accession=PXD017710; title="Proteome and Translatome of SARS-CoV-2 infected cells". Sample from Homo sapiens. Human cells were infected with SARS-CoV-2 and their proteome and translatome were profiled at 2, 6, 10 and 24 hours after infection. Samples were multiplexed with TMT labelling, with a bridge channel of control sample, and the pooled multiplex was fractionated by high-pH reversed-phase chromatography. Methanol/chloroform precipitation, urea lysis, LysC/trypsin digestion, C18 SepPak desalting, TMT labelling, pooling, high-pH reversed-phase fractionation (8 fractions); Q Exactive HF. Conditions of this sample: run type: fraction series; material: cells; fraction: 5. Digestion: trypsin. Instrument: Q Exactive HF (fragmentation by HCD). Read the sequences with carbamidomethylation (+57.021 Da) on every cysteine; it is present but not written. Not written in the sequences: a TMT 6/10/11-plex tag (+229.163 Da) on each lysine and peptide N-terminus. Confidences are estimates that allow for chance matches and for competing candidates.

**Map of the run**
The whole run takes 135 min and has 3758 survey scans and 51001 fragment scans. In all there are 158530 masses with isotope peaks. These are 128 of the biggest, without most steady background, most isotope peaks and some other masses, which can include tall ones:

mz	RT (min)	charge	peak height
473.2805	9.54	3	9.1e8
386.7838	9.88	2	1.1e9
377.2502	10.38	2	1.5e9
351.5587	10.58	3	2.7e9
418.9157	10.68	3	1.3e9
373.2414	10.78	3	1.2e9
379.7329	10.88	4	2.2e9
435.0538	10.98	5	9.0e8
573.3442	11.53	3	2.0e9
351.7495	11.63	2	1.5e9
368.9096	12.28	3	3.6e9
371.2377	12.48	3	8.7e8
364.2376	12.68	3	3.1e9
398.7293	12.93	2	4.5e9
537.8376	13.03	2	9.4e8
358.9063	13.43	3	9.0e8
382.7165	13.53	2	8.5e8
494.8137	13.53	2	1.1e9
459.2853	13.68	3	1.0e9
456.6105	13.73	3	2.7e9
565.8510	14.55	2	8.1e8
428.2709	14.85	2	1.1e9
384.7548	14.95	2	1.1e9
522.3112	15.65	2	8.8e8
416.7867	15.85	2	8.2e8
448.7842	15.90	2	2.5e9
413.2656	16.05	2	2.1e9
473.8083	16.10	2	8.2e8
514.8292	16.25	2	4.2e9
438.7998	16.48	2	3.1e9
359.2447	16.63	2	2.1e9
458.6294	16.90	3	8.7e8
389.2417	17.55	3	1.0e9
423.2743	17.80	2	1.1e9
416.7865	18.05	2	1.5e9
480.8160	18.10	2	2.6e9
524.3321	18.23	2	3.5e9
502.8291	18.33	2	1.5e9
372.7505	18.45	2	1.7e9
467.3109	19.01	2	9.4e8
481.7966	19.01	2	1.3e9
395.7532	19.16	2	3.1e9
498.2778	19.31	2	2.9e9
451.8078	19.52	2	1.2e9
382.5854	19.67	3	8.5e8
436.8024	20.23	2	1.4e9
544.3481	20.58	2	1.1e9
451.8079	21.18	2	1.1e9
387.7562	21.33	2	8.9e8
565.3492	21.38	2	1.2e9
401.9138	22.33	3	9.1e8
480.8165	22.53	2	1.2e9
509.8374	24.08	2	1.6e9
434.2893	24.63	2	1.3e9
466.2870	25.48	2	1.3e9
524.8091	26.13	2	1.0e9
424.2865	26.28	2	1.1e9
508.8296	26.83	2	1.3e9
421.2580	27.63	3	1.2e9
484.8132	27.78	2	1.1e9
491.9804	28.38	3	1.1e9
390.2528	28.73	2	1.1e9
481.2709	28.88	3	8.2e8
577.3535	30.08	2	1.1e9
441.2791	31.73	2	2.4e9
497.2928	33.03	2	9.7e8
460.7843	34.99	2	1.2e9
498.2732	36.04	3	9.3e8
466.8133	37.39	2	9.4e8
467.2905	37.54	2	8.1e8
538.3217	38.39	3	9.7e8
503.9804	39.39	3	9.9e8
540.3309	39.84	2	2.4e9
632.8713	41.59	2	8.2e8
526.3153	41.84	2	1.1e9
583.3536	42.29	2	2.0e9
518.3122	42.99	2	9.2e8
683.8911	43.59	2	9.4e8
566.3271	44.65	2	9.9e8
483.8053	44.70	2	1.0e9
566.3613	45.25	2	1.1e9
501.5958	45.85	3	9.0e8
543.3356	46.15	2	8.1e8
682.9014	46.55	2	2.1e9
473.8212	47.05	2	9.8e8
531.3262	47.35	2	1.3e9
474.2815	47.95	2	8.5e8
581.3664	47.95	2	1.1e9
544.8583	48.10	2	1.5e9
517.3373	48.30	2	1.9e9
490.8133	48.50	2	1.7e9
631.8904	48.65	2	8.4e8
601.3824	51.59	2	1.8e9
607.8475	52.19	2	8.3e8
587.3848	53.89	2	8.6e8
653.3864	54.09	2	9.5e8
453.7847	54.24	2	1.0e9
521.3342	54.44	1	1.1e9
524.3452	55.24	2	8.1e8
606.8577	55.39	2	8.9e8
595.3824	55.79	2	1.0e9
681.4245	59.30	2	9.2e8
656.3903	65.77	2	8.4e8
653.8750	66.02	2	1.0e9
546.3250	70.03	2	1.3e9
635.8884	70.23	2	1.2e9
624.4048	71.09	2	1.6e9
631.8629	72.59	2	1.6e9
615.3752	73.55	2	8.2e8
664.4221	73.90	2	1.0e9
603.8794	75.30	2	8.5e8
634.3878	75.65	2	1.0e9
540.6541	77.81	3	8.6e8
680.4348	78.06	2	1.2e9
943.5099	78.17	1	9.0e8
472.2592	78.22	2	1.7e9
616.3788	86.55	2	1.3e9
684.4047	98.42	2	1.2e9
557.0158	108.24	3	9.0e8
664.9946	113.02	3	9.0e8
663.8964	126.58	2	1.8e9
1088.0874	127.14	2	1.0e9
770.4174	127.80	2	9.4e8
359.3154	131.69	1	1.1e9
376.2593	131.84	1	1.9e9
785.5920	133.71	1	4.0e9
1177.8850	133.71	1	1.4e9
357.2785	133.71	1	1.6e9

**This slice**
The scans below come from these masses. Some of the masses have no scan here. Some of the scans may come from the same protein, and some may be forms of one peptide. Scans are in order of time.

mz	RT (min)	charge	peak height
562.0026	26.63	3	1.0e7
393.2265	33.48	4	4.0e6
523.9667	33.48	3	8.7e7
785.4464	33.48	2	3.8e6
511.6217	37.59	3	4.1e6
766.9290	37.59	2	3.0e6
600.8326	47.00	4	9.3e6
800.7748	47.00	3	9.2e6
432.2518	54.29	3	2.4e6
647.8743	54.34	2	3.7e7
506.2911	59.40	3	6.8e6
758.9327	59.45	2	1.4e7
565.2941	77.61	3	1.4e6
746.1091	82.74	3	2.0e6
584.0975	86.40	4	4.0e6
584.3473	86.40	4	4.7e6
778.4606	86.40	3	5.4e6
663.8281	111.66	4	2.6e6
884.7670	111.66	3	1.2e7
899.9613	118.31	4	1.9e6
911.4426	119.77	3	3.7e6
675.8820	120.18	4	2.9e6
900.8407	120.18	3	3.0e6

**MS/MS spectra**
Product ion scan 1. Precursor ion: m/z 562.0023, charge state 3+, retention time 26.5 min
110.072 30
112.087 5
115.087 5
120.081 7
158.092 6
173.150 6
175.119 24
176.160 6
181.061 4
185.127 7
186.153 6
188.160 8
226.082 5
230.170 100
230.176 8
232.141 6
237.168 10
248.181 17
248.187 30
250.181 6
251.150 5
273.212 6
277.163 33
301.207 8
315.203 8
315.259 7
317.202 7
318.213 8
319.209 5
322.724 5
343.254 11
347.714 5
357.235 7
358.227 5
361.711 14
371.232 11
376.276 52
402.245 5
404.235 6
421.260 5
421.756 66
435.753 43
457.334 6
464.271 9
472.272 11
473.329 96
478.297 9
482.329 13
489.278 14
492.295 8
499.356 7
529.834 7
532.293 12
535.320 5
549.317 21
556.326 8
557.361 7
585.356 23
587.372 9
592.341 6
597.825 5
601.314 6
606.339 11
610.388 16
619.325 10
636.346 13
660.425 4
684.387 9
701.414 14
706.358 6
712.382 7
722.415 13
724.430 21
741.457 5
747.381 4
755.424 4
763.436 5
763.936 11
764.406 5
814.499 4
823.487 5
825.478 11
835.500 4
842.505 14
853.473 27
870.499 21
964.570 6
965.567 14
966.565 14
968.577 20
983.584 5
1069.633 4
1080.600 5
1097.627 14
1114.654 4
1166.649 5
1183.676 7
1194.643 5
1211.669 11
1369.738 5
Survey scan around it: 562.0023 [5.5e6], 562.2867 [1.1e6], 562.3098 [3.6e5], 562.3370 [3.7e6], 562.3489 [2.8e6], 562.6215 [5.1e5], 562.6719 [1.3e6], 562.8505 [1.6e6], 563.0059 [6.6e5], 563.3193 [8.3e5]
Best match: IRQNEINNPK 99%
Source protein: Splicing factor 3A subunit 1 (SF3A1, Q15459)
Interpreted peaks: cleaved tag = 230.170 | y2+ = 473.329 | y1+ = 376.276 | b5++ = 435.753 | b5-NH3+ = 853.473 | b7++ = 549.317 | b4-NH3+ = 724.430 | b5+ = 870.499 | b3-NH3+ = 610.388 | y4+ = 701.414 | b6-NH3+ = 966.565 | b6-H2O+ = 965.567 | parent++ = 842.505 | b7+ = 1097.627 | b2-NH3+ = 482.329 | b8++ = 606.339 | y6++ = 472.272 | b4++ = 371.232 | b1+ = 343.254 | b8+ = 1211.669 | y2++ = 237.168 | y3+ = 587.372 | y4-NH3+ = 684.387 | parent-NH3+++ = 556.326 | b6++ = 492.295 | a8+ = 1183.676 | b2+ = 499.356 | a1+ = 315.259 | b2++ = 250.181 | b8-NH3+ = 1194.643 | b4+ = 741.457 | b7-NH3+ = 1080.600 | b6+ = 983.584 | b8-NH3++ = 597.825 | imm. R-NH3 = 112.087 | a7+ = 1069.633 | y5+ = 814.499

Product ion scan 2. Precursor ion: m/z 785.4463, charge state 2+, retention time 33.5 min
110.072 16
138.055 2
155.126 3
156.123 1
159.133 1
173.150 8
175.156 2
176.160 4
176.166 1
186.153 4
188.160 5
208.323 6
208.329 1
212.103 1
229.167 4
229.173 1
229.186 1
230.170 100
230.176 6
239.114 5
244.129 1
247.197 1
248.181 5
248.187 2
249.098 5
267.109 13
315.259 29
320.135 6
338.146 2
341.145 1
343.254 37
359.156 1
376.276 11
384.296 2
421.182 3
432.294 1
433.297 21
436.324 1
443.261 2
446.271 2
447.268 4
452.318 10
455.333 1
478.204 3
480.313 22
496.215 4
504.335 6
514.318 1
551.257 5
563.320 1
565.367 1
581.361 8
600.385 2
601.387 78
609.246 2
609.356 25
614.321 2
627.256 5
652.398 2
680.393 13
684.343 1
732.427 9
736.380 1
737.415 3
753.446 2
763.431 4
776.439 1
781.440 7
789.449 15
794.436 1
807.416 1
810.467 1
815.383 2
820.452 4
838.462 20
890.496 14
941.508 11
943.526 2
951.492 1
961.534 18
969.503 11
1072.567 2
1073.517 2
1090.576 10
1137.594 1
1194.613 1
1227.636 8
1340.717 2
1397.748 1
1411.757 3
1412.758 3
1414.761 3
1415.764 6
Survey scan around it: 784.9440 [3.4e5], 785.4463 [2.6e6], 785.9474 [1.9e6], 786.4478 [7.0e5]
Best match: IHEATGMPAGK 99%
Source protein: Splicing factor 3A subunit 1 (SF3A1, Q15459)
Interpreted peaks: cleaved tag = 230.170 | y4+ = 601.387 | b1+ = 343.254 | a1+ = 315.259 | b3+ = 609.356 | b2+ = 480.313 | y2+ = 433.297 | b6+ = 838.462 | y8+ = 961.534 | imm. H = 110.072 | y6+ = 789.449 | y7+ = 890.496 | internal-HE = 267.109 | b4+ = 680.393 | a7+ = 941.508 | y1+ = 376.276 | b7+ = 969.503 | a2+ = 452.318 | y9+ = 1090.576 | y5+ = 732.427 | a3+ = 581.361 | y10+ = 1227.636 | b5+ = 781.440 | internal-HEA-H2O = 320.135 | y3+ = 504.335 | internal-HE-CO = 239.114 | internal-HE-H2O = 249.098 | b5-H2O+ = 763.431 | b6-H2O+ = 820.452 | a4+ = 652.398 | a5+ = 753.446 | y8-H2O+ = 943.526 | internal-HEA = 338.146 | y9-H2O+ = 1072.567 | y10++ = 614.321 | a6+ = 810.467 | b10+ = 1194.613 | b9+ = 1137.594 | b7-H2O+ = 951.492 | internal-EATG = 359.156 | parent-H2O++ = 776.439

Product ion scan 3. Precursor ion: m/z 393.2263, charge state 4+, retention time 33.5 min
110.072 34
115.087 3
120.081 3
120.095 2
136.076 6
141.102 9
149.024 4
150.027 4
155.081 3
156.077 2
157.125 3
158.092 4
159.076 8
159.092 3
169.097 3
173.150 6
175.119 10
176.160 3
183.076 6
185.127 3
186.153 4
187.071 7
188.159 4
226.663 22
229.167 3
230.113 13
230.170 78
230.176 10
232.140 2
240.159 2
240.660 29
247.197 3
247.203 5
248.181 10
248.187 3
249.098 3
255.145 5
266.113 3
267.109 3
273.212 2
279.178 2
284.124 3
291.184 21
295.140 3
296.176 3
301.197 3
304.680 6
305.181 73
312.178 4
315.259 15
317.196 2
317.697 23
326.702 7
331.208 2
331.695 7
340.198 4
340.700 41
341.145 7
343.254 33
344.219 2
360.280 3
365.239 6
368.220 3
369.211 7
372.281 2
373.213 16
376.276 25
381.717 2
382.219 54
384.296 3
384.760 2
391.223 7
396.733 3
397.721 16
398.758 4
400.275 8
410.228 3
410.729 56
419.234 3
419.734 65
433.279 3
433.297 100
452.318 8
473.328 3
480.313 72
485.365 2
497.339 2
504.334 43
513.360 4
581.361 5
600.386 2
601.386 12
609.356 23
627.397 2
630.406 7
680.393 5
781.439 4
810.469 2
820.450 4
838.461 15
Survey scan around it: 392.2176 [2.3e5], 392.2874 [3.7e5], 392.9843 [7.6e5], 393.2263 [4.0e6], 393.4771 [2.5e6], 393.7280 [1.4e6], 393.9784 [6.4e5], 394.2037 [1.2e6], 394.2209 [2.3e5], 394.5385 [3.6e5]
The same neutral mass as scan 2, in a different charge state and at about the same time. The peaks in common include scan 2's b3+, b4+, b5+, b6+, y1+, y2+, y3+ and y4+.
Best match: IHEATGMPAGK 99%
Source protein: Splicing factor 3A subunit 1 (SF3A1, Q15459)
Interpreted peaks: y2+ = 433.297 | cleaved tag = 230.170 | b3++ = 305.181 | b2+ = 480.313 | b6++ = 419.734 | b6-H2O++ = 410.729 | b5-H2O++ = 382.219 | y3+ = 504.334 | b4++ = 340.700 | imm. H = 110.072 | b1+ = 343.254 | b2++ = 240.660 | y1+ = 376.276 | b3+ = 609.356 | a1+ = 315.259 | b6+ = 838.461 | internal-ATG = 230.113 | y4+ = 601.386 | internal-PA-CO = 141.102 | internal-TG = 159.076 | a2+ = 452.318 | b4-H2O++ = 331.695 | b5++ = 391.223 | a3+ = 581.361 | b4+ = 680.393 | b6-H2O+ = 820.450 | b5+ = 781.439 | internal-HE = 267.109 | internal-HE-H2O = 249.098 | b3-H2O++ = 296.176 | internal-PA = 169.097 | y4++ = 301.197 | a6+ = 810.469

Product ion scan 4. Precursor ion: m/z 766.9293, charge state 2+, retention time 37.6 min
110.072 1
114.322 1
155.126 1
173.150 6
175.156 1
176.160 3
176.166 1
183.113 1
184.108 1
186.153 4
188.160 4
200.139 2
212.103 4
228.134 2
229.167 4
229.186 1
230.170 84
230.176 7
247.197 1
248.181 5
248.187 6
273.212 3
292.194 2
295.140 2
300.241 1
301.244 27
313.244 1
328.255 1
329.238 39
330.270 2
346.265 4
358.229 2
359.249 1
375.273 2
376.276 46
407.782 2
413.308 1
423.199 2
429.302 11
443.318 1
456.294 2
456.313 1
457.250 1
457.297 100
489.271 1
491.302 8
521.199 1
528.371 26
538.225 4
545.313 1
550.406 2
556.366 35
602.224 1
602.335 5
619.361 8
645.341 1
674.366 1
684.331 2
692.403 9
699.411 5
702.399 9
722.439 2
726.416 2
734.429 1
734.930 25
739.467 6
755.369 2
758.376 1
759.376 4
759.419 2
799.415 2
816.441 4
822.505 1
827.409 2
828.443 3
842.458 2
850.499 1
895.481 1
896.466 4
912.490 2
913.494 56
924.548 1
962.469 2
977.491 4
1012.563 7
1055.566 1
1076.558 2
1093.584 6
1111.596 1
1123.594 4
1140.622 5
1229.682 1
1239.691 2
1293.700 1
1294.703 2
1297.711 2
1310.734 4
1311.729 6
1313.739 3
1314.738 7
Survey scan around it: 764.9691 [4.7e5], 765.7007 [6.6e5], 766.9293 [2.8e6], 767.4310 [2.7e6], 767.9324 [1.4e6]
Best match: VQVPNM(ox)QDK 98%
Source protein: Splicing factor 3A subunit 1 (SF3A1, Q15459)
Interpreted peaks: b2+ = 457.297 | cleaved tag = 230.170 | y6-CH4SO+ = 913.494 | y1+ = 376.276 | b1+ = 329.238 | b3+ = 556.366 | a1+ = 301.244 | a3+ = 528.371 | parent-CH4SO++ = 734.930 | a2+ = 429.302 | y4-CH4SO+ = 702.399 | y2+ = 491.302 | y3+ = 619.361 | y7-CH4SO+ = 1012.563 | b8-CH4SO+ = 1093.584 | y8-CH4SO+ = 1140.622 | y3-NH3+ = 602.335 | internal-PN = 212.103 | y6+ = 977.491 | y5-CH4SO+ = 816.441 | internal-QV-CO = 200.139 | y7+ = 1076.558 | internal-QV = 228.134 | y1-NH3+ = 359.249 | b6-CH4SO+ = 850.499 | internal-PNM(ox)QD = 602.224 | internal-PN-CO = 184.108

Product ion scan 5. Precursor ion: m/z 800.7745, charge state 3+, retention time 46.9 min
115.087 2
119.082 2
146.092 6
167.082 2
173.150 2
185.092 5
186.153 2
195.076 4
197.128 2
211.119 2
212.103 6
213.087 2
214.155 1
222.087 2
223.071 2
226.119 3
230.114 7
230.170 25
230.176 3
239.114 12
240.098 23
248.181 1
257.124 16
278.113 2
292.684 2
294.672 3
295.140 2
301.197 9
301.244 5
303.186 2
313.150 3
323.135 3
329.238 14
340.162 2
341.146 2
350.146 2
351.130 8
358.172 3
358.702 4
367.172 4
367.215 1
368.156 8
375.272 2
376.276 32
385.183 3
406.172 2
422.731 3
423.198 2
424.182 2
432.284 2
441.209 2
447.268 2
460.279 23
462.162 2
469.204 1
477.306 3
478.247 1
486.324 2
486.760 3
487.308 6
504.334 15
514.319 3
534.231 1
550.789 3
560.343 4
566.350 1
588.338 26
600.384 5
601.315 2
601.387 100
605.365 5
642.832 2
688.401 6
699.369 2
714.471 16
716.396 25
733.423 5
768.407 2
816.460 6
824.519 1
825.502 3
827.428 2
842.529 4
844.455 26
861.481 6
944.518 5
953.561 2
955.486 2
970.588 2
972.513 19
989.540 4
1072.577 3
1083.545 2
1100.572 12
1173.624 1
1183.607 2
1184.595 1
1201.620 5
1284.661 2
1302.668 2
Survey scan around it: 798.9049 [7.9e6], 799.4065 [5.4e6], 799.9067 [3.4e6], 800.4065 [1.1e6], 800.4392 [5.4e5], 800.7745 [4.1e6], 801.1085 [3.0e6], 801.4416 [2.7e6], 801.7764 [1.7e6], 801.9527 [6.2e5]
Best match: VMQQQQQTTQQQLPQK 99%
Source protein: Splicing factor 3A subunit 1 (SF3A1, Q15459)
Interpreted peaks: y3+ = 601.387 | y1+ = 376.276 | b3+ = 588.338 | b5+ = 844.455 | b4+ = 716.396 | cleaved tag = 230.170 | b2+ = 460.279 | b6+ = 972.513 | y4+ = 714.471 | internal-QQ = 257.124 | y2+ = 504.334 | b1+ = 329.238 | b7+ = 1100.572 | y3++ = 301.197 | internal-QT = 230.114 | internal-QT-H2O = 212.103 | a5+ = 816.460 | a4+ = 688.401 | y2-NH3+ = 487.308 | a1+ = 301.244 | a6+ = 944.518 | b8+ = 1201.620 | y5+ = 842.529 | a3+ = 560.343 | internal-QQQ = 385.183 | y5-NH3+ = 825.502 | a7+ = 1072.577 | internal-QQT = 358.172 | internal-PQ = 226.119 | internal-QQT-H2O = 340.162 | b7-NH3+ = 1083.545 | y3-NH3++ = 292.684 | y6-NH3+ = 953.561 | y6+ = 970.588 | a2+ = 432.284 | b9+ = 1302.668 | b5-NH3+ = 827.428 | b8-H2O+ = 1183.607 | b4-NH3+ = 699.369 | b6-NH3+ = 955.486 | y2-H2O+ = 486.324 | b9-H2O+ = 1284.661 | b8-NH3+ = 1184.595 | a8+ = 1173.624

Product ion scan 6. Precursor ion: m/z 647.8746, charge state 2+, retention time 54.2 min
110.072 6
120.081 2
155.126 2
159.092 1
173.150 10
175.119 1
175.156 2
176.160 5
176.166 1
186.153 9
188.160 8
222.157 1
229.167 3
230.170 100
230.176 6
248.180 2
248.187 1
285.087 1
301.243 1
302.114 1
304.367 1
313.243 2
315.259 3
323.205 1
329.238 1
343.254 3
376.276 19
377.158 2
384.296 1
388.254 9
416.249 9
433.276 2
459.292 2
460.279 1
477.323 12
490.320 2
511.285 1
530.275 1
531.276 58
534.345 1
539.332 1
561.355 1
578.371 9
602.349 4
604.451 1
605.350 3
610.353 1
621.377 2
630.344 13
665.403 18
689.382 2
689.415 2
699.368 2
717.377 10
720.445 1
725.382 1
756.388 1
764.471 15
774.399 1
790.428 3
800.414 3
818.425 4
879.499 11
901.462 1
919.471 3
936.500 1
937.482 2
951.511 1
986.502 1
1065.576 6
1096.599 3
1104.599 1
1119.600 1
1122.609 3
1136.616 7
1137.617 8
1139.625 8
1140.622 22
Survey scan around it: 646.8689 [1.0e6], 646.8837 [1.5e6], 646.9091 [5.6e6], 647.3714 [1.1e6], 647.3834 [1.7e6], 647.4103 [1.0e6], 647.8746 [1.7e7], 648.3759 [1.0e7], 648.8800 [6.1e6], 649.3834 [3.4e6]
Best match: WDVSTTK 99%
Source protein: Bifunctional glutamate/proline--tRNA ligase (EPRS1, P07814)
Interpreted peaks: cleaved tag = 230.170 | b2+ = 531.276 | y1+ = 376.276 | y4+ = 665.403 | y5+ = 764.471 | b3+ = 630.344 | y2+ = 477.323 | y6+ = 879.499 | b4+ = 717.377 | a1+ = 388.254 | b1+ = 416.249 | y3+ = 578.371 | a3+ = 602.349 | b5+ = 818.425 | b6+ = 919.471 | b5-H2O+ = 800.414 | a5+ = 790.428 | a4+ = 689.382 | b4-H2O+ = 699.368 | b6-H2O+ = 901.462 | imm. W = 159.092

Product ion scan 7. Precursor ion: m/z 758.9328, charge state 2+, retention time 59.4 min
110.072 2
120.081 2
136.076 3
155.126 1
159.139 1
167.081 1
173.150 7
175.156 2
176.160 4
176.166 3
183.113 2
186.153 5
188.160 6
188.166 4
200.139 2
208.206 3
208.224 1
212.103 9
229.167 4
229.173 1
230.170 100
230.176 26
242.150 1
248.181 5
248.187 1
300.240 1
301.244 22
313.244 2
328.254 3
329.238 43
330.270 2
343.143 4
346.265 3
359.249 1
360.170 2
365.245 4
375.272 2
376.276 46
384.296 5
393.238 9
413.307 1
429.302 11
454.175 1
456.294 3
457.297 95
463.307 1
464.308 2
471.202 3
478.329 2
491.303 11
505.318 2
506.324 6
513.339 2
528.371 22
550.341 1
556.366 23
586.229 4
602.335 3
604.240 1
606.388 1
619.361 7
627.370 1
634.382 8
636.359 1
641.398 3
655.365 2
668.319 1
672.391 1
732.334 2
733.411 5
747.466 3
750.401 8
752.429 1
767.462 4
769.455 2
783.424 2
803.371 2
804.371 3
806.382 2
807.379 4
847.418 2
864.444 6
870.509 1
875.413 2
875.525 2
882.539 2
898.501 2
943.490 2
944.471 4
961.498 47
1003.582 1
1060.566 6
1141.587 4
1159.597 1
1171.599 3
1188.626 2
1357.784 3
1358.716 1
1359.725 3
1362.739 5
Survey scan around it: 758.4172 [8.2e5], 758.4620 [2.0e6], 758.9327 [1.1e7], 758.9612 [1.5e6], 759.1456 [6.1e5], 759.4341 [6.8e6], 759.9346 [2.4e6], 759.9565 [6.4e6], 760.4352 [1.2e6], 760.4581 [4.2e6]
Against scan 4, this peptide measures about 15.99 Da lighter. The peaks in common include that scan's b1+, b2+, b3+, y1+, y2+ and y3+. Shifted by that mass: that scan's y6+ to 961.498, y7+ to 1060.566.
Best match: VQVPNMQDK 99%
Source protein: Splicing factor 3A subunit 1 (SF3A1, Q15459)
Interpreted peaks: cleaved tag = 230.170 | b2+ = 457.297 | y6+ = 961.498 | y1+ = 376.276 | b1+ = 329.238 | b3+ = 556.366 | a3+ = 528.371 | a1+ = 301.244 | a2+ = 429.302 | y2+ = 491.303 | internal-PN = 212.103 | y4+ = 750.401 | y3+ = 619.361 | y7+ = 1060.566 | y5+ = 864.444 | internal-PNM = 343.143 | internal-PNMQD = 586.229 | b5+ = 767.462 | b8+ = 1141.587 | y6-NH3+ = 944.471 | y3-NH3+ = 602.335 | y8-NH3+ = 1171.599 | internal-PNMQ = 471.202 | y5-NH3+ = 847.418 | y8+ = 1188.626 | y6-H2O+ = 943.490 | b6+ = 898.501 | a6+ = 870.509 | y1-NH3+ = 359.249

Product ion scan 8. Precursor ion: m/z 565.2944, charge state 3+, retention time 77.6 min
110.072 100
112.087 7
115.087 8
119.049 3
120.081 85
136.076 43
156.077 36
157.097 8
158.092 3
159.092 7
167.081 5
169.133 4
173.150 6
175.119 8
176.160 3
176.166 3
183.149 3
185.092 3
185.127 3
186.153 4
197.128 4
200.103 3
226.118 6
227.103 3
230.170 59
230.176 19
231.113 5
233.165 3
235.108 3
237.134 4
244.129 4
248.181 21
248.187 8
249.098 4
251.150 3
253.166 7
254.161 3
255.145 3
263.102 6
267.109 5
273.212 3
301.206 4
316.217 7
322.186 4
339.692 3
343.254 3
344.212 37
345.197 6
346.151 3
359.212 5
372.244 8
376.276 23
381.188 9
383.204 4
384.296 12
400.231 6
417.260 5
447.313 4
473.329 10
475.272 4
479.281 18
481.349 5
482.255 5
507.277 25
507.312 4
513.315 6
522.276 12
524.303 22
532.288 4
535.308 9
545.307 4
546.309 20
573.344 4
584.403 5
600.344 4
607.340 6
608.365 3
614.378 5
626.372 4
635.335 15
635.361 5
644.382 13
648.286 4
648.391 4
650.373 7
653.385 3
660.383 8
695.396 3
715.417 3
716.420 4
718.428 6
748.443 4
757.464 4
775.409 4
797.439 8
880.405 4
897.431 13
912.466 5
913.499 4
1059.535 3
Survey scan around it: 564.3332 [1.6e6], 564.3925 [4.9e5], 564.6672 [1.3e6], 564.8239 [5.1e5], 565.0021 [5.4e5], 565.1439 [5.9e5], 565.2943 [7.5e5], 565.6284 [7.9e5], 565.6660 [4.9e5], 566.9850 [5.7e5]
Best match: NYQFDFLRPQH 99%
Source protein: Splicing factor 3A subunit 1 (SF3A1, Q15459)
Interpreted peaks: imm. H = 110.072 | imm. F = 120.081 | cleaved tag = 230.170 | imm. Y = 136.076 | b1+ = 344.212 | y1+ = 156.077 | b2+ = 507.277 | a2+ = 479.281 | b3+ = 635.335 | b5+ = 897.431 | y3+ = 381.188 | y6+ = 797.439 | a1+ = 316.217 | y5+ = 650.373 | imm. R-NH3 = 112.087 | a3+ = 607.340 | internal-PQ = 226.118 | internal-FD = 263.102 | y7+ = 912.466 | internal-FLR = 417.260 | y2-NH3+ = 267.109 | internal-DFLR = 532.288 | b5-NH3+ = 880.405 | internal-FD-CO = 235.108 | internal-RP = 254.161 | y8+ = 1059.535

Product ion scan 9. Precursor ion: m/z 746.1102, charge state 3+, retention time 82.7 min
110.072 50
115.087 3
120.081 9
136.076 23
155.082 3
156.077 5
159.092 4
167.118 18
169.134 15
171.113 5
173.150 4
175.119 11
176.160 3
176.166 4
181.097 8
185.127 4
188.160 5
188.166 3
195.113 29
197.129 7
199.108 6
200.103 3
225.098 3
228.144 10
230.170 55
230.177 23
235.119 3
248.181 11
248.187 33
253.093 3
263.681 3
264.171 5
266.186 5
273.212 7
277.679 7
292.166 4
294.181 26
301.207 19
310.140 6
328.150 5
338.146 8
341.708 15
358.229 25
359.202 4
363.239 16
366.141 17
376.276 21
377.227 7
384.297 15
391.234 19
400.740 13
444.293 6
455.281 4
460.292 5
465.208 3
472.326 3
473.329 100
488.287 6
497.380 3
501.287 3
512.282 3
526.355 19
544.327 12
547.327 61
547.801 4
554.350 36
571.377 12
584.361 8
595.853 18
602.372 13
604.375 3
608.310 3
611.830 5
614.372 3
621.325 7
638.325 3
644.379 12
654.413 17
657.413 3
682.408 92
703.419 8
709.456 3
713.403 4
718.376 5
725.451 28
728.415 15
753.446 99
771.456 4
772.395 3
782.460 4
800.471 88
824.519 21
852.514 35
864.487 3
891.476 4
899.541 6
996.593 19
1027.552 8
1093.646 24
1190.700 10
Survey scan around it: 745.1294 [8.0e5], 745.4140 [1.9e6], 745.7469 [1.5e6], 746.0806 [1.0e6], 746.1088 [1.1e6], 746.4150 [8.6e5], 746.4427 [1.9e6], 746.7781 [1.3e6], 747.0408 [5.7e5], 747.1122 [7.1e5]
Best match: AGPVQAVPPPPPVPTEPK 99%
Source protein: Splicing factor 3A subunit 1 (SF3A1, Q15459)
Interpreted peaks: y2+ = 473.329 | b6+ = 753.446 | b5+ = 682.408 | y5+ = 800.471 | y8++ = 547.327 | cleaved tag = 230.170 | b4+ = 554.350 | b7+ = 852.514 | internal-PP = 195.113 | a6+ = 725.451 | internal-VPP = 294.181 | b2+ = 358.229 | y8+ = 1093.646 | a7+ = 824.519 | y1+ = 376.276 | internal-VPPP = 391.234 | a4+ = 526.355 | y7+ = 996.593 | b1+ = 301.207 | internal-PP-CO = 167.118 | y9++ = 595.853 | a5+ = 654.413 | internal-PV-CO = 169.134 | y3+ = 602.372 | y5++ = 400.740 | y10++ = 644.379 | y9+ = 1190.700 | internal-PT-H2O = 181.097 | y3-H2O+ = 584.361 | y4+ = 703.419 | internal-PV = 197.129 | a1+ = 273.212 | internal-PPVPTE = 621.325 | y6+ = 899.541 | internal-PT = 199.108 | internal-PPPPV = 488.287 | internal-PTE-H2O = 310.140 | internal-PTE = 328.150 | internal-AV = 171.113 | y5-H2O+ = 782.460 | b3+ = 455.281 | internal-PPP = 292.166 | internal-QA = 200.103 | internal-GP = 155.082

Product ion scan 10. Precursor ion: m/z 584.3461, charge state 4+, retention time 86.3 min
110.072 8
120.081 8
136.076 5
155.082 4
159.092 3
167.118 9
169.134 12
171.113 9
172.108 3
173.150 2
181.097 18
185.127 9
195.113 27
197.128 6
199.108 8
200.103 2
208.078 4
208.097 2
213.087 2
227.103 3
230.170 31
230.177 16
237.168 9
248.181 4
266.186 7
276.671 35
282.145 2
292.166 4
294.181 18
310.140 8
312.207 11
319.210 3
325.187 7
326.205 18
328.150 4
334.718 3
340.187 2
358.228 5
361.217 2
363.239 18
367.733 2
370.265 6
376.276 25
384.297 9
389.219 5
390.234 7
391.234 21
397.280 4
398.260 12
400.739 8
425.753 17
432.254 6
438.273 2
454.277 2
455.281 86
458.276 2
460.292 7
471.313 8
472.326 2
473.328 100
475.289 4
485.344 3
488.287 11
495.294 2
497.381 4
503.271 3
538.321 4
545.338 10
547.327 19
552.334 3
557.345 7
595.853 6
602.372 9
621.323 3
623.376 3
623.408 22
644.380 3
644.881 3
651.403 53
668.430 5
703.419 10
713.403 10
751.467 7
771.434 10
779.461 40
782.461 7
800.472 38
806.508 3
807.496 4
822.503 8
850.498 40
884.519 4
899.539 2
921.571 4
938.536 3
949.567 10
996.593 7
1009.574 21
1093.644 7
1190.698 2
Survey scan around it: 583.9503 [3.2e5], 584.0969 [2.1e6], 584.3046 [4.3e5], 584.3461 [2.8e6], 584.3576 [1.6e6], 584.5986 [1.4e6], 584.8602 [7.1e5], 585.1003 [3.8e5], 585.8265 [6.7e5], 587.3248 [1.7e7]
Best match: PAGPVQAVPPPPPVPTEPK at M+1 99%
Source protein: Splicing factor 3A subunit 1 (SF3A1, Q15459)
Interpreted peaks: y2+ = 473.328 | b3+ = 455.281 | b5+ = 651.403 | b7+ = 850.498 | b6+ = 779.461 | y5+ = 800.472 | cleaved tag = 230.170 | internal-PP = 195.113 | y1+ = 376.276 | a5+ = 623.408 | internal-VPPP = 391.234 | y8++ = 547.327 | internal-PT-H2O = 181.097 | internal-VPP = 294.181 | internal-PV-CO = 169.134 | b2+ = 398.260 | internal-PPPPV = 488.287 | b8+ = 949.567 | y4+ = 703.419 | internal-PP-CO = 167.118 | internal-AV = 171.113 | y3+ = 602.372 | y2++ = 237.168 | y5++ = 400.739 | internal-PTE-H2O = 310.140 | a7+ = 822.503 | internal-PT = 199.108 | y8+ = 1093.644 | y5-H2O+ = 782.461 | a6+ = 751.467 | internal-PVQ = 325.187 | y7+ = 996.593 | y9++ = 595.853 | internal-PV = 197.128 | a2+ = 370.265 | internal-PPPP = 389.219 | y8-H2O++ = 538.321 | internal-PTE = 328.150 | a8+ = 921.571 | internal-PPP = 292.166 | internal-GP = 155.082 | internal-EP = 227.103 | internal-PPVPTE = 621.323 | y10++ M+1 = 644.881 | y10++ = 644.380 | internal-QA-CO = 172.108 | b4+ = 552.334 | internal-PVQAV = 495.294 | y6+ = 899.539 | internal-QA = 200.103 | y9+ = 1190.698

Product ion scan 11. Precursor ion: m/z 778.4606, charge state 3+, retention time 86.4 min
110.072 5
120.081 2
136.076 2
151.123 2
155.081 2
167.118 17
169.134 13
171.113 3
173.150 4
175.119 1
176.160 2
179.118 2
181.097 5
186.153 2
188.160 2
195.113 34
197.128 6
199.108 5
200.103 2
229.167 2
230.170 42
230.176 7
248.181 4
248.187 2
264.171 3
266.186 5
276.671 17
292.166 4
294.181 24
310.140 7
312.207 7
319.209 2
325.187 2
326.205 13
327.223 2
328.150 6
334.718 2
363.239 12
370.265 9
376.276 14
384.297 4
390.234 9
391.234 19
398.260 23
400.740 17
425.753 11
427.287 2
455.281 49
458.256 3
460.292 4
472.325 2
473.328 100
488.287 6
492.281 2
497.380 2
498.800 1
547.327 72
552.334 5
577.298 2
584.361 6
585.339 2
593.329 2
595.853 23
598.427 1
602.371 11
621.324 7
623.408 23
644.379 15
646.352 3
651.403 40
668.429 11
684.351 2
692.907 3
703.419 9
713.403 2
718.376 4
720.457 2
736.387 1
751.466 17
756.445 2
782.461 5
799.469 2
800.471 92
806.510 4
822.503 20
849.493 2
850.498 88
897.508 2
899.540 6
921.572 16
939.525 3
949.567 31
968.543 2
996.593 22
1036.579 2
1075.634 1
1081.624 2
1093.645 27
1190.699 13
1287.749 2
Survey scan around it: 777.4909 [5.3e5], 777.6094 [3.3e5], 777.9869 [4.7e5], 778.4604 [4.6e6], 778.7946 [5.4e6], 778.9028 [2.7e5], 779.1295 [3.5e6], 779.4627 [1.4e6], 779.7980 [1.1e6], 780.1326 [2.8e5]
Compared with scan 9, this peptide measures about 97.05 Da heavier. Shared peaks include that scan's y5++, y6+, y7+, y8+, y8++, y9+, y9++ and y10++. Shifted by that mass: scan 9's b1+ to 398.260 (b2+ here), b2+ to 455.281 (b3+ here), b3+ to 552.334 (b4+ here), b4+ to 651.403 (b5+ here), b6+ to 850.498 (b7+ here).
Best match: PAGPVQAVPPPPPVPTEPK 99%
Source protein: Splicing factor 3A subunit 1 (SF3A1, Q15459)
Interpreted peaks: y2+ = 473.328 | y5+ = 800.471 | b7+ = 850.498 | y8++ = 547.327 | b3+ = 455.281 | cleaved tag = 230.170 | b5+ = 651.403 | internal-PP = 195.113 | b8+ = 949.567 | y8+ = 1093.645 | internal-VPP = 294.181 | y9++ = 595.853 | a5+ = 623.408 | b2+ = 398.260 | y7+ = 996.593 | a7+ = 822.503 | internal-VPPP = 391.234 | internal-PP-CO = 167.118 | y5++ = 400.740 | a8+ = 921.572 | y10++ = 644.379 | y1+ = 376.276 | internal-PV-CO = 169.134 | y9+ = 1190.699 | y3+ = 602.371 | y4+ = 703.419 | a2+ = 370.265 | internal-PPVPTE = 621.324 | internal-PTE-H2O = 310.140 | internal-PV = 197.128 | y6+ = 899.540 | y3-H2O+ = 584.361 | internal-PPPPV = 488.287 | internal-PTE = 328.150 | y5-H2O+ = 782.461 | internal-PT-H2O = 181.097 | internal-PT = 199.108 | b4+ = 552.334 | internal-PPP = 292.166 | internal-AV = 171.113 | y11++ = 692.907 | internal-PVQ = 325.187 | internal-GP = 155.081 | y10+ = 1287.749 | internal-QA = 200.103 | internal-PPVPT = 492.281 | y3-NH3+ = 585.339 | b1+ = 327.223 | a3+ = 427.287 | y7++ = 498.800 | y8-H2O+ = 1075.634

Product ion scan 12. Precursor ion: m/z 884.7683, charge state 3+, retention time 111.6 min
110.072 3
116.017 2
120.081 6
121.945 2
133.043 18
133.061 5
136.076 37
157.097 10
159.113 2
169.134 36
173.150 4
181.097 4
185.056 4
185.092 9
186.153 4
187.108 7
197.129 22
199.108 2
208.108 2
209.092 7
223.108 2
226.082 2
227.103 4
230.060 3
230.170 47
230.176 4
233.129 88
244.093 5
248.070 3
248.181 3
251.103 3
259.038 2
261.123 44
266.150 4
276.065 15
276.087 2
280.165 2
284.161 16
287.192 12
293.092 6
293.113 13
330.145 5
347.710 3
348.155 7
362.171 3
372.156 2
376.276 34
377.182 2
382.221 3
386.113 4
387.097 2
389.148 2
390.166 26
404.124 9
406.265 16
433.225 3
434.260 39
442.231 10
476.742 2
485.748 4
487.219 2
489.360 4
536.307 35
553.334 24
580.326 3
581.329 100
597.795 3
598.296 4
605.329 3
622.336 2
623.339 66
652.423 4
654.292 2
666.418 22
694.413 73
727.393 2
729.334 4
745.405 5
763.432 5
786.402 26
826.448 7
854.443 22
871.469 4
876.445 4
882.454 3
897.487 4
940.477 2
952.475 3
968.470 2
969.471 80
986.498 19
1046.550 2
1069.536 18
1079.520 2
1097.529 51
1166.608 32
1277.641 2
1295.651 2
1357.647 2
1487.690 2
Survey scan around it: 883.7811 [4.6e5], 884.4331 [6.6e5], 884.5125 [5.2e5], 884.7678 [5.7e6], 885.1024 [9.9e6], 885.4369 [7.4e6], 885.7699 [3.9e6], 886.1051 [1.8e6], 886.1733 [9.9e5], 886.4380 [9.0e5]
Best match: GFFICDQPYEPVSPYSCK 99%
Source protein: Bifunctional glutamate/proline--tRNA ligase (EPRS1, P07814)
Interpreted peaks: b3+ = 581.329 | internal-PY-CO = 233.129 | b6+ = 969.471 | b4+ = 694.413 | y3+ = 623.339 | b7+ = 1097.529 | cleaved tag = 230.170 | internal-PY = 261.123 | b2+ = 434.260 | imm. Y = 136.076 | internal-PV-CO = 169.134 | y2+ = 536.307 | y1+ = 376.276 | y8+ = 1166.608 | y4+ = 786.402 | internal-PYE = 390.166 | a3+ = 553.334 | a4+ = 666.418 | b5+ = 854.443 | internal-PV = 197.129 | a7+ = 1069.536 | imm. C(cam) = 133.043 | internal-PVS = 284.161 | a2+ = 406.265 | internal-CD = 276.065 | internal-YE = 293.113 | b1+ = 287.192 | internal-SP-CO = 157.097 | y5++ = 442.231 | internal-CDQ = 404.124 | internal-SP = 185.092 | a5+ = 826.448 | internal-SPY = 348.155 | internal-EP-H2O = 209.092 | internal-VS = 187.108 | imm. F = 120.081 | internal-DQ = 244.093 | internal-SPY-H2O = 330.145 | internal-PVS-H2O = 266.150 | y6++ = 485.748 | internal-EP = 227.103 | y3-H2O+ = 605.329 | internal-SC-H2O = 230.060 | y6-H2O+ = 952.475 | internal-YS = 251.103 | internal-SC = 248.070 | y5-H2O++ = 433.225 | y9-H2O+ = 1277.641 | internal-YS-CO = 223.108 | b7-H2O+ = 1079.520 | internal-ICD = 389.148 | b9+ = 1357.647 | internal-EP-CO = 199.108 | y9+ = 1295.651 | internal-PYEP = 487.219 | internal-VS-CO = 159.113 | y6-H2O++ = 476.742 | internal-PYE-H2O = 372.156

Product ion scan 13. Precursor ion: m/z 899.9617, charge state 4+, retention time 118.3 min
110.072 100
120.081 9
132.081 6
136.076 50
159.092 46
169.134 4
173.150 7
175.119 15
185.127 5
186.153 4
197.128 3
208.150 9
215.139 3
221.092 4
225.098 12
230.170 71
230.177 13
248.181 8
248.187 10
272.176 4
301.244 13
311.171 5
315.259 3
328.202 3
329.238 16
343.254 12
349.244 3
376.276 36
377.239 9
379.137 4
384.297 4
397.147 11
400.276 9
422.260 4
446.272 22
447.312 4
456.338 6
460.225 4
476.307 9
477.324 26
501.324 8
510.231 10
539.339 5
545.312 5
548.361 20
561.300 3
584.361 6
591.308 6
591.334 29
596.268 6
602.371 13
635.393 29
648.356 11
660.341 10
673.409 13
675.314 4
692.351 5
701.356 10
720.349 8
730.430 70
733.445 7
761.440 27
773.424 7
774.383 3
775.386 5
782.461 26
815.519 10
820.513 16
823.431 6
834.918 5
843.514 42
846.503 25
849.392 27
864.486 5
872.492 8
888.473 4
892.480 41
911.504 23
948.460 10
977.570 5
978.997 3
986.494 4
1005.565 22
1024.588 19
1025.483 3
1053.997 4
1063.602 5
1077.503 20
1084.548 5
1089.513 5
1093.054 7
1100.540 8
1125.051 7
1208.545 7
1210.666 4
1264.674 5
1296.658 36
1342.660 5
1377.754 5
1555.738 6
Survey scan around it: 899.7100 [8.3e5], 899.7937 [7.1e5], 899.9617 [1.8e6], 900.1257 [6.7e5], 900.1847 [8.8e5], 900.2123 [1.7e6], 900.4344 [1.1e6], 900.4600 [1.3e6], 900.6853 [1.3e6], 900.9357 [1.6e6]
Best match: VATTAGLYGSNLM(ox)EHTEIDHWLEFSATK at M+1 99%
Source protein: Bifunctional glutamate/proline--tRNA ligase (EPRS1, P07814)
Interpreted peaks: imm. H = 110.072 | cleaved tag = 230.170 | b6+ = 730.430 | imm. Y = 136.076 | imm. W = 159.092 | b7+ = 843.514 | y1+ = 376.276 | y4+ = 635.393 | y5+ = 782.461 | y2+ = 477.324 | y6+ = 911.504 | y3+ = 548.361 | y7+ = 1024.588 | b1+ = 329.238 | b5+ = 673.409 | b4+ = 602.371 | a1+ = 301.244 | a7+ = 815.519 | b2+ = 400.276 | imm. F = 120.081 | b3+ = 501.324 | b19++ = 1125.051 | b4-H2O+ = 584.361 | b11+ = 1264.674 | b9+ = 1063.602 | b12+ = 1377.754 | y8+ = 1210.666 | internal-YG = 221.092

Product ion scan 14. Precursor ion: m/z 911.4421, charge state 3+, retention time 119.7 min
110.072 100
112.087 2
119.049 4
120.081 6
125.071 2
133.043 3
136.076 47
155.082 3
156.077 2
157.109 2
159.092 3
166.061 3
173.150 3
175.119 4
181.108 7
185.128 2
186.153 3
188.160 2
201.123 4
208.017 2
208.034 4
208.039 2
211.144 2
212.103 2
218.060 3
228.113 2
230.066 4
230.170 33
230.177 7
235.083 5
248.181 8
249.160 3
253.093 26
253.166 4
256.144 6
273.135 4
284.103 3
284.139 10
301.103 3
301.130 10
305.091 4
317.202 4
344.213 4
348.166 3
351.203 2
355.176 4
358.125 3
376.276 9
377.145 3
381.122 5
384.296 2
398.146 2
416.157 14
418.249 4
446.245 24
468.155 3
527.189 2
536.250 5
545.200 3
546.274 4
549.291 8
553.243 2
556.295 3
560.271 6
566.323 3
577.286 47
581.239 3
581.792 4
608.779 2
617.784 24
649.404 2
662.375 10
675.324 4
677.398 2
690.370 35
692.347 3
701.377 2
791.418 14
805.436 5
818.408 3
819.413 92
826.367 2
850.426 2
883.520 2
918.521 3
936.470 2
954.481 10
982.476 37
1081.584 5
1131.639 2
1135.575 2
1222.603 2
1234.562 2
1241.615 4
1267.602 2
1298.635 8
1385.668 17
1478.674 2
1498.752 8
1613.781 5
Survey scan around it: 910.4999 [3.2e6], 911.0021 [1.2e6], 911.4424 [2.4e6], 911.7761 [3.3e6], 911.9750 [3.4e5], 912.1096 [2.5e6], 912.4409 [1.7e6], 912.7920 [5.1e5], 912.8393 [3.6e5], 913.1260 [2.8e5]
Best match: SEMIEYHDISGCYILRPWAY 99%
Source protein: Bifunctional glutamate/proline--tRNA ligase (EPRS1, P07814)
Interpreted peaks: imm. H = 110.072 | b5+ = 819.413 | imm. Y = 136.076 | b3+ = 577.286 | b6+ = 982.476 | b4+ = 690.370 | cleaved tag = 230.170 | internal-HD = 253.093 | b2+ = 446.245 | b8++ = 617.784 | y11+ = 1385.668 | internal-YHD = 416.157 | a5+ = 791.418 | internal-PW = 284.139 | internal-YH = 301.130 | a4+ = 662.375 | a6+ = 954.481 | a3+ = 549.291 | y12+ = 1498.752 | y10+ = 1298.635 | internal-PW-CO = 256.144 | b7++ = 560.271 | y13+ = 1613.781 | y8+ = 1081.584 | y4+ = 536.250 | internal-GCY = 381.122 | y6+ = 805.436 | internal-PWA = 355.176 | b1+ = 317.202 | internal-YH-CO = 273.135 | internal-SGC = 305.091 | y5-NH3+ = 675.324 | y9+ = 1241.615 | a2+ = 418.249 | internal-IS = 201.123 | imm. C(cam) = 133.043 | y7+ = 918.521 | imm. W = 159.092 | y5+ = 692.347 | internal-SGCY = 468.155 | internal-GC = 218.060 | internal-EYHD = 545.200 | imm. R-NH3 = 112.087 | b8-H2O++ = 608.779 | b12++ = 826.367 | b8+ = 1234.562 | b19-NH3++ = 1267.602

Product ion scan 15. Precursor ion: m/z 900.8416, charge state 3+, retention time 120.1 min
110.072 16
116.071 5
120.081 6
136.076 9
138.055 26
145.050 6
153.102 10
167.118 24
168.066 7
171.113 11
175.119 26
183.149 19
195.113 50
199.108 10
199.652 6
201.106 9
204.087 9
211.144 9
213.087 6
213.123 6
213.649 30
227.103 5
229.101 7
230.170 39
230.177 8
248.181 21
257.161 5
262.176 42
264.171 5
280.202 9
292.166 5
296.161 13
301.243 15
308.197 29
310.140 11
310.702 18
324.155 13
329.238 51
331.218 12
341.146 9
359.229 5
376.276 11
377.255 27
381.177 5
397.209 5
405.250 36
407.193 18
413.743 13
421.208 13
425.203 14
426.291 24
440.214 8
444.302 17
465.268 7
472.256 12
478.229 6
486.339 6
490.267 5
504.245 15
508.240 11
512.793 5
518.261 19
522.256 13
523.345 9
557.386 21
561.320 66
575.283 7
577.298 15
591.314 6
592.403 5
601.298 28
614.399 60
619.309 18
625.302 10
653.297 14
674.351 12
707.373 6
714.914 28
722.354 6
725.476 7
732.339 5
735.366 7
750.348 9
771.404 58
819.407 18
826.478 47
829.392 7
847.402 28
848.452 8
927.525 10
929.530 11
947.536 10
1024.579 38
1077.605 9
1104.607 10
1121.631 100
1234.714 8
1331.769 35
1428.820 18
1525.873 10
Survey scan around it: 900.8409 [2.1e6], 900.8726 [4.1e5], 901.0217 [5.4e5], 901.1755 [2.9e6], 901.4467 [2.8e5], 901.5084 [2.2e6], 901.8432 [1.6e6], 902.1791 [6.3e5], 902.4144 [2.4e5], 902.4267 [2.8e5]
Best match: VPPPPETPMPPPLPPTPDQVIVR 99%
Source protein: Splicing factor 3A subunit 1 (SF3A1, Q15459)
Interpreted peaks: y10+ = 1121.631 | y10++ = 561.320 | y5+ = 614.399 | b1+ = 329.238 | y7+ = 826.478 | cleaved tag = 230.170 | y9+ = 1024.579 | internal-PPPL = 405.250 | y12+ = 1331.769 | internal-PPL = 308.197 | y13++ = 714.914 | y1+ = 175.119 | b2+ = 426.291 | internal-PPPPE = 518.261 | y13+ = 1428.820 | internal-PPPPET = 619.309 | a1+ = 301.243 | internal-PPETPM = 653.297 | internal-PPET = 425.203 | internal-PPT = 296.161 | internal-PPE = 324.155 | internal-PPPE = 421.208 | y7++ = 413.743 | internal-PPPET = 522.256 | internal-PPTPD = 508.240 | b7-H2O+ = 929.530 | y10-NH3+ = 1104.607 | b7+ = 947.536 | y8+ = 927.525 | y14+ = 1525.873 | internal-PDQ = 341.146 | b3+ = 523.345 | internal-PDQV = 440.214 | y11+ = 1234.714 | y4+ = 486.339 | y9++ = 512.793 | internal-PPP = 292.166 | y2-NH3+ = 257.161

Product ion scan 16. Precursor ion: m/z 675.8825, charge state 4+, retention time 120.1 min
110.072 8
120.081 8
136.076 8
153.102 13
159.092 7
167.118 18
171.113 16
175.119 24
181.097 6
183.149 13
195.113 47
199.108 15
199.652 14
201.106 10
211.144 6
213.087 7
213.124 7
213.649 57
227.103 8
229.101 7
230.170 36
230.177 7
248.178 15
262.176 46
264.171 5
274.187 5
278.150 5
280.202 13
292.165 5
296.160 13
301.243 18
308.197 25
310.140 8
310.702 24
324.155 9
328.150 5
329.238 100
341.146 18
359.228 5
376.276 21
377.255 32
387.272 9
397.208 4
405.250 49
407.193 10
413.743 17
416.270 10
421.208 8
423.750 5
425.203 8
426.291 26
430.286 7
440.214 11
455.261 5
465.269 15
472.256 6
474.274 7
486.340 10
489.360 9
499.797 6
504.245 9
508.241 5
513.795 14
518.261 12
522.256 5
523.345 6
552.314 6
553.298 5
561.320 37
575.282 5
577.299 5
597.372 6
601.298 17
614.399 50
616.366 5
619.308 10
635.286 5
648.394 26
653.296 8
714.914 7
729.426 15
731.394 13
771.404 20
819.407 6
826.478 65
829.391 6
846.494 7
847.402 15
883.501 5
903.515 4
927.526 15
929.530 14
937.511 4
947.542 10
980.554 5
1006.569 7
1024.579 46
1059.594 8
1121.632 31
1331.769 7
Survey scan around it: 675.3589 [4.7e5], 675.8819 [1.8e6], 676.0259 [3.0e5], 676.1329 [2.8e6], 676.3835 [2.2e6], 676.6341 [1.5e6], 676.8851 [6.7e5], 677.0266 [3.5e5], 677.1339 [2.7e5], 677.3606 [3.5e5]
The same neutral mass as scan 15, in a different charge state and at about the same time. Shared peaks include scan 15's y7+, y7++, y8+, y9+, y10+, y10++, y12+ and y13++.
Best match: VPPPPETPMPPPLPPTPDQVIVR 99%
Source protein: Splicing factor 3A subunit 1 (SF3A1, Q15459)
Interpreted peaks: b1+ = 329.238 | y7+ = 826.478 | y5+ = 614.399 | internal-PPPL = 405.250 | y9+ = 1024.579 | y10++ = 561.320 | cleaved tag = 230.170 | y10+ = 1121.632 | b2+ = 426.291 | internal-PPL = 308.197 | y1+ = 175.119 | a1+ = 301.243 | internal-PDQ = 341.146 | y7++ = 413.743 | y8+ = 927.526 | y6+ = 729.426 | b7-H2O+ = 929.530 | internal-PPT = 296.160 | internal-PPPPE = 518.261 | internal-PDQV = 440.214 | y4+ = 486.340 | b7+ = 947.542 | internal-PPPPET = 619.308 | y3+ = 387.272 | internal-PPE = 324.155 | internal-PPPE = 421.208 | internal-PPETPM = 653.296 | internal-PPET = 425.203 | internal-PET-H2O = 310.140 | y12+ = 1331.769 | b6+ = 846.494 | y9-H2O+ = 1006.569 | y13++ = 714.914 | y10-H2O++ = 552.314 | b3+ = 523.345 | y5-NH3+ = 597.372 | internal-PPP = 292.165 | y2+ = 274.187 | internal-PDQVI = 553.298 | y8-H2O++ = 455.261 | internal-PPPET = 522.256 | internal-PPT-H2O = 278.150 | internal-PPTPD = 508.241 | internal-PET = 328.150

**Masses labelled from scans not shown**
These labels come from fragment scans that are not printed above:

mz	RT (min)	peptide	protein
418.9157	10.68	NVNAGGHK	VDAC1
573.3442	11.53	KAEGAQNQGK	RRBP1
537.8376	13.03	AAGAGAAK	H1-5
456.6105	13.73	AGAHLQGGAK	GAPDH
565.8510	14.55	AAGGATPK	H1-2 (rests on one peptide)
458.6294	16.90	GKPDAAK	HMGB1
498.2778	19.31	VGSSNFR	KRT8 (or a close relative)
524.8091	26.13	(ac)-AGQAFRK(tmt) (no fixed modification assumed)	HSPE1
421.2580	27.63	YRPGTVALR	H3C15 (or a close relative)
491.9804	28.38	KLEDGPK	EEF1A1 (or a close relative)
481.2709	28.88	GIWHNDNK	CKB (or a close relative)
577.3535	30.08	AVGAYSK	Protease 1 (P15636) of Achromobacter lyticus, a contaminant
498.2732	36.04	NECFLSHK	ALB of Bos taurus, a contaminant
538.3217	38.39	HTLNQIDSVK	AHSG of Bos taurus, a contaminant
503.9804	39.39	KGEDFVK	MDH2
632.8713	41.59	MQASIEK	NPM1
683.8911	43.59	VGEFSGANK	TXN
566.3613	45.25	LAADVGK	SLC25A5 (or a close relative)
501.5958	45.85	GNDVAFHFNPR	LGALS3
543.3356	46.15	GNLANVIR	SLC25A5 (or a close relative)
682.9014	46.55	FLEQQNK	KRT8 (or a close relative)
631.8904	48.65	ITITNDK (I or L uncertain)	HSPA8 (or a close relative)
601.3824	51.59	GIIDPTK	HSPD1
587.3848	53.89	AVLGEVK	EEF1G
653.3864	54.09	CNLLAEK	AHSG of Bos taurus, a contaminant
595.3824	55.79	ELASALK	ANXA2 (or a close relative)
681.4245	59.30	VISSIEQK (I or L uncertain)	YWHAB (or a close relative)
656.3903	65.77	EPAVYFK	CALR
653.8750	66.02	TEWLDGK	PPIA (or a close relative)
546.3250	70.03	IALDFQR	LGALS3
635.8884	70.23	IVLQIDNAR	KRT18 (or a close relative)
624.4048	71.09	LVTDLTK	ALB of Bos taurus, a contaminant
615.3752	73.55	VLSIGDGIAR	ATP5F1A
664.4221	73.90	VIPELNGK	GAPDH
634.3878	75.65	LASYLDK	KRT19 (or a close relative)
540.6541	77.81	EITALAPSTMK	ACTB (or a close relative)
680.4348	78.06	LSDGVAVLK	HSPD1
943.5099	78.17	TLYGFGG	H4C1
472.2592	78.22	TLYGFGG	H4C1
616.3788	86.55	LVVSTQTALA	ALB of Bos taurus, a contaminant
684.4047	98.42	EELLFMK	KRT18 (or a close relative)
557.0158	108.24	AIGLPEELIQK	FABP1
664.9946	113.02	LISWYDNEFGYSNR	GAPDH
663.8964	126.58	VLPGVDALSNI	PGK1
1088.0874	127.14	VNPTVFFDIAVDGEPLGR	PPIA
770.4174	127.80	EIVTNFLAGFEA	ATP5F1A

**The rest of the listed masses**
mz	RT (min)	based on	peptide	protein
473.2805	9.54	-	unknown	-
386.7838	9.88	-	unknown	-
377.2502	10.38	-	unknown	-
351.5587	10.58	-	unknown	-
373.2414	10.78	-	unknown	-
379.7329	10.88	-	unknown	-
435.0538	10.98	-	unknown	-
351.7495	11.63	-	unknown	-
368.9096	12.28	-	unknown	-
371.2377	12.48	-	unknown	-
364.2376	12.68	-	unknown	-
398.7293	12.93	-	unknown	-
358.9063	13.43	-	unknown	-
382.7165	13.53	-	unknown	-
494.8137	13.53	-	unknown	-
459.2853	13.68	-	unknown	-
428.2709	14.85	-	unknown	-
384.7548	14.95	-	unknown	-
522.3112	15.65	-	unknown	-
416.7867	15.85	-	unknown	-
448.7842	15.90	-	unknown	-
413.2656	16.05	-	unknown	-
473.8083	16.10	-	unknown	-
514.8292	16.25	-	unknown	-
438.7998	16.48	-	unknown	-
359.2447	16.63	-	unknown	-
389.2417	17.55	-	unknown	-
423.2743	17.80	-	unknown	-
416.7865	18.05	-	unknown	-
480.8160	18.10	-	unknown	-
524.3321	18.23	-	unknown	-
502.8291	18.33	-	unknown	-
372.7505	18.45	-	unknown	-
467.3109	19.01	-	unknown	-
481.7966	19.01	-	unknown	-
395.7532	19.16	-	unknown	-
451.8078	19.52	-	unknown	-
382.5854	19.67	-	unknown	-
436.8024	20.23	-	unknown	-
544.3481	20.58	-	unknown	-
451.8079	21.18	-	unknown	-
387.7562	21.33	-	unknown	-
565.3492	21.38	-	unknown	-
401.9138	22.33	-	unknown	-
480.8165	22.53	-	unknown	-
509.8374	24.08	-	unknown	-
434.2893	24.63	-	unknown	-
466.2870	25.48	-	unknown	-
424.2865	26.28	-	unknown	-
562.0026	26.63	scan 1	IRQNEINNPK	SF3A1
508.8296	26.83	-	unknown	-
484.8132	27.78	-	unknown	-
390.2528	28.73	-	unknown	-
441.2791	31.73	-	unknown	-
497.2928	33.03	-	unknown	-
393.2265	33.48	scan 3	IHEATGMPAGK	SF3A1
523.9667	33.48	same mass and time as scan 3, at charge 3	IHEATGMPAGK	SF3A1
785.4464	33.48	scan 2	IHEATGMPAGK	SF3A1
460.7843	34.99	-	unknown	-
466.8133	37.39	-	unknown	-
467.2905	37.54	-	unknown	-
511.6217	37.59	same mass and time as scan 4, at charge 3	VQVPNM(ox)QDK	SF3A1
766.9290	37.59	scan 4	VQVPNM(ox)QDK	SF3A1
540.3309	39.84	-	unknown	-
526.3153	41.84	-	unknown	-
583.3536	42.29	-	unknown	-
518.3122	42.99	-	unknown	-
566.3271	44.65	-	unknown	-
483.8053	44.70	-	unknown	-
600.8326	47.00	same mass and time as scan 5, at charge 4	VMQQQQQTTQQQLPQK	SF3A1
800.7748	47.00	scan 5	VMQQQQQTTQQQLPQK	SF3A1
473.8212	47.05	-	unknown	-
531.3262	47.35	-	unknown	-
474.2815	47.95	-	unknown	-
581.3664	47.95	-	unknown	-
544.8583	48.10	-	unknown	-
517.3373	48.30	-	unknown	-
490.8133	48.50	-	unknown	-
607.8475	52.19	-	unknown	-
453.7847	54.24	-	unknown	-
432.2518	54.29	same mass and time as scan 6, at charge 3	WDVSTTK	EPRS1
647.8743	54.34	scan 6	WDVSTTK	EPRS1
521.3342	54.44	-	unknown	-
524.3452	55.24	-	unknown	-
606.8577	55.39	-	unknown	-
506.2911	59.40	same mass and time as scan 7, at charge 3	VQVPNMQDK	SF3A1
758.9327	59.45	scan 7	VQVPNMQDK	SF3A1
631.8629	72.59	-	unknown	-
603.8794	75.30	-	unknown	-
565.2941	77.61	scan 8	NYQFDFLRPQH	SF3A1
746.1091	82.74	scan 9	AGPVQAVPPPPPVPTEPK	SF3A1
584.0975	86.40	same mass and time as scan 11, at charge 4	PAGPVQAVPPPPPVPTEPK	SF3A1
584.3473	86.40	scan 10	PAGPVQAVPPPPPVPTEPK at M+1	SF3A1
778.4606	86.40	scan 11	PAGPVQAVPPPPPVPTEPK	SF3A1
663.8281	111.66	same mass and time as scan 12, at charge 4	GFFICDQPYEPVSPYSCK	EPRS1
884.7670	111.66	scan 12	GFFICDQPYEPVSPYSCK	EPRS1
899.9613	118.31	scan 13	VATTAGLYGSNLM(ox)EHTEIDHWLEFSATK at M+1	EPRS1
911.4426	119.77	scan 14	SEMIEYHDISGCYILRPWAY	EPRS1
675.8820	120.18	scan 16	VPPPPETPMPPPLPPTPDQVIVR	SF3A1
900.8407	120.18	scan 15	VPPPPETPMPPPLPPTPDQVIVR	SF3A1
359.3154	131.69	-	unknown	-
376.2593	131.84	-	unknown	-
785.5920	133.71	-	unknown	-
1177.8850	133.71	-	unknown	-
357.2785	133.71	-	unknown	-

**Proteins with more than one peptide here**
- Scans 1, 2, 3, 4, 5, 7, 8, 9, 10, 11, 15 and 16: 8 peptides of Splicing factor 3A subunit 1 (SF3A1, Q15459). These scans cover residues 2-20, 71-80, 116-131, 192-202, 368-390, 709-717 and 744-754 of its 793 residues.
- Scans 6, 12, 13 and 14: 4 peptides of Bifunctional glutamate/proline--tRNA ligase (EPRS1, P07814). These scans cover residues 61-88, 167-173, 676-693 and 1035-1054 of its 1512 residues.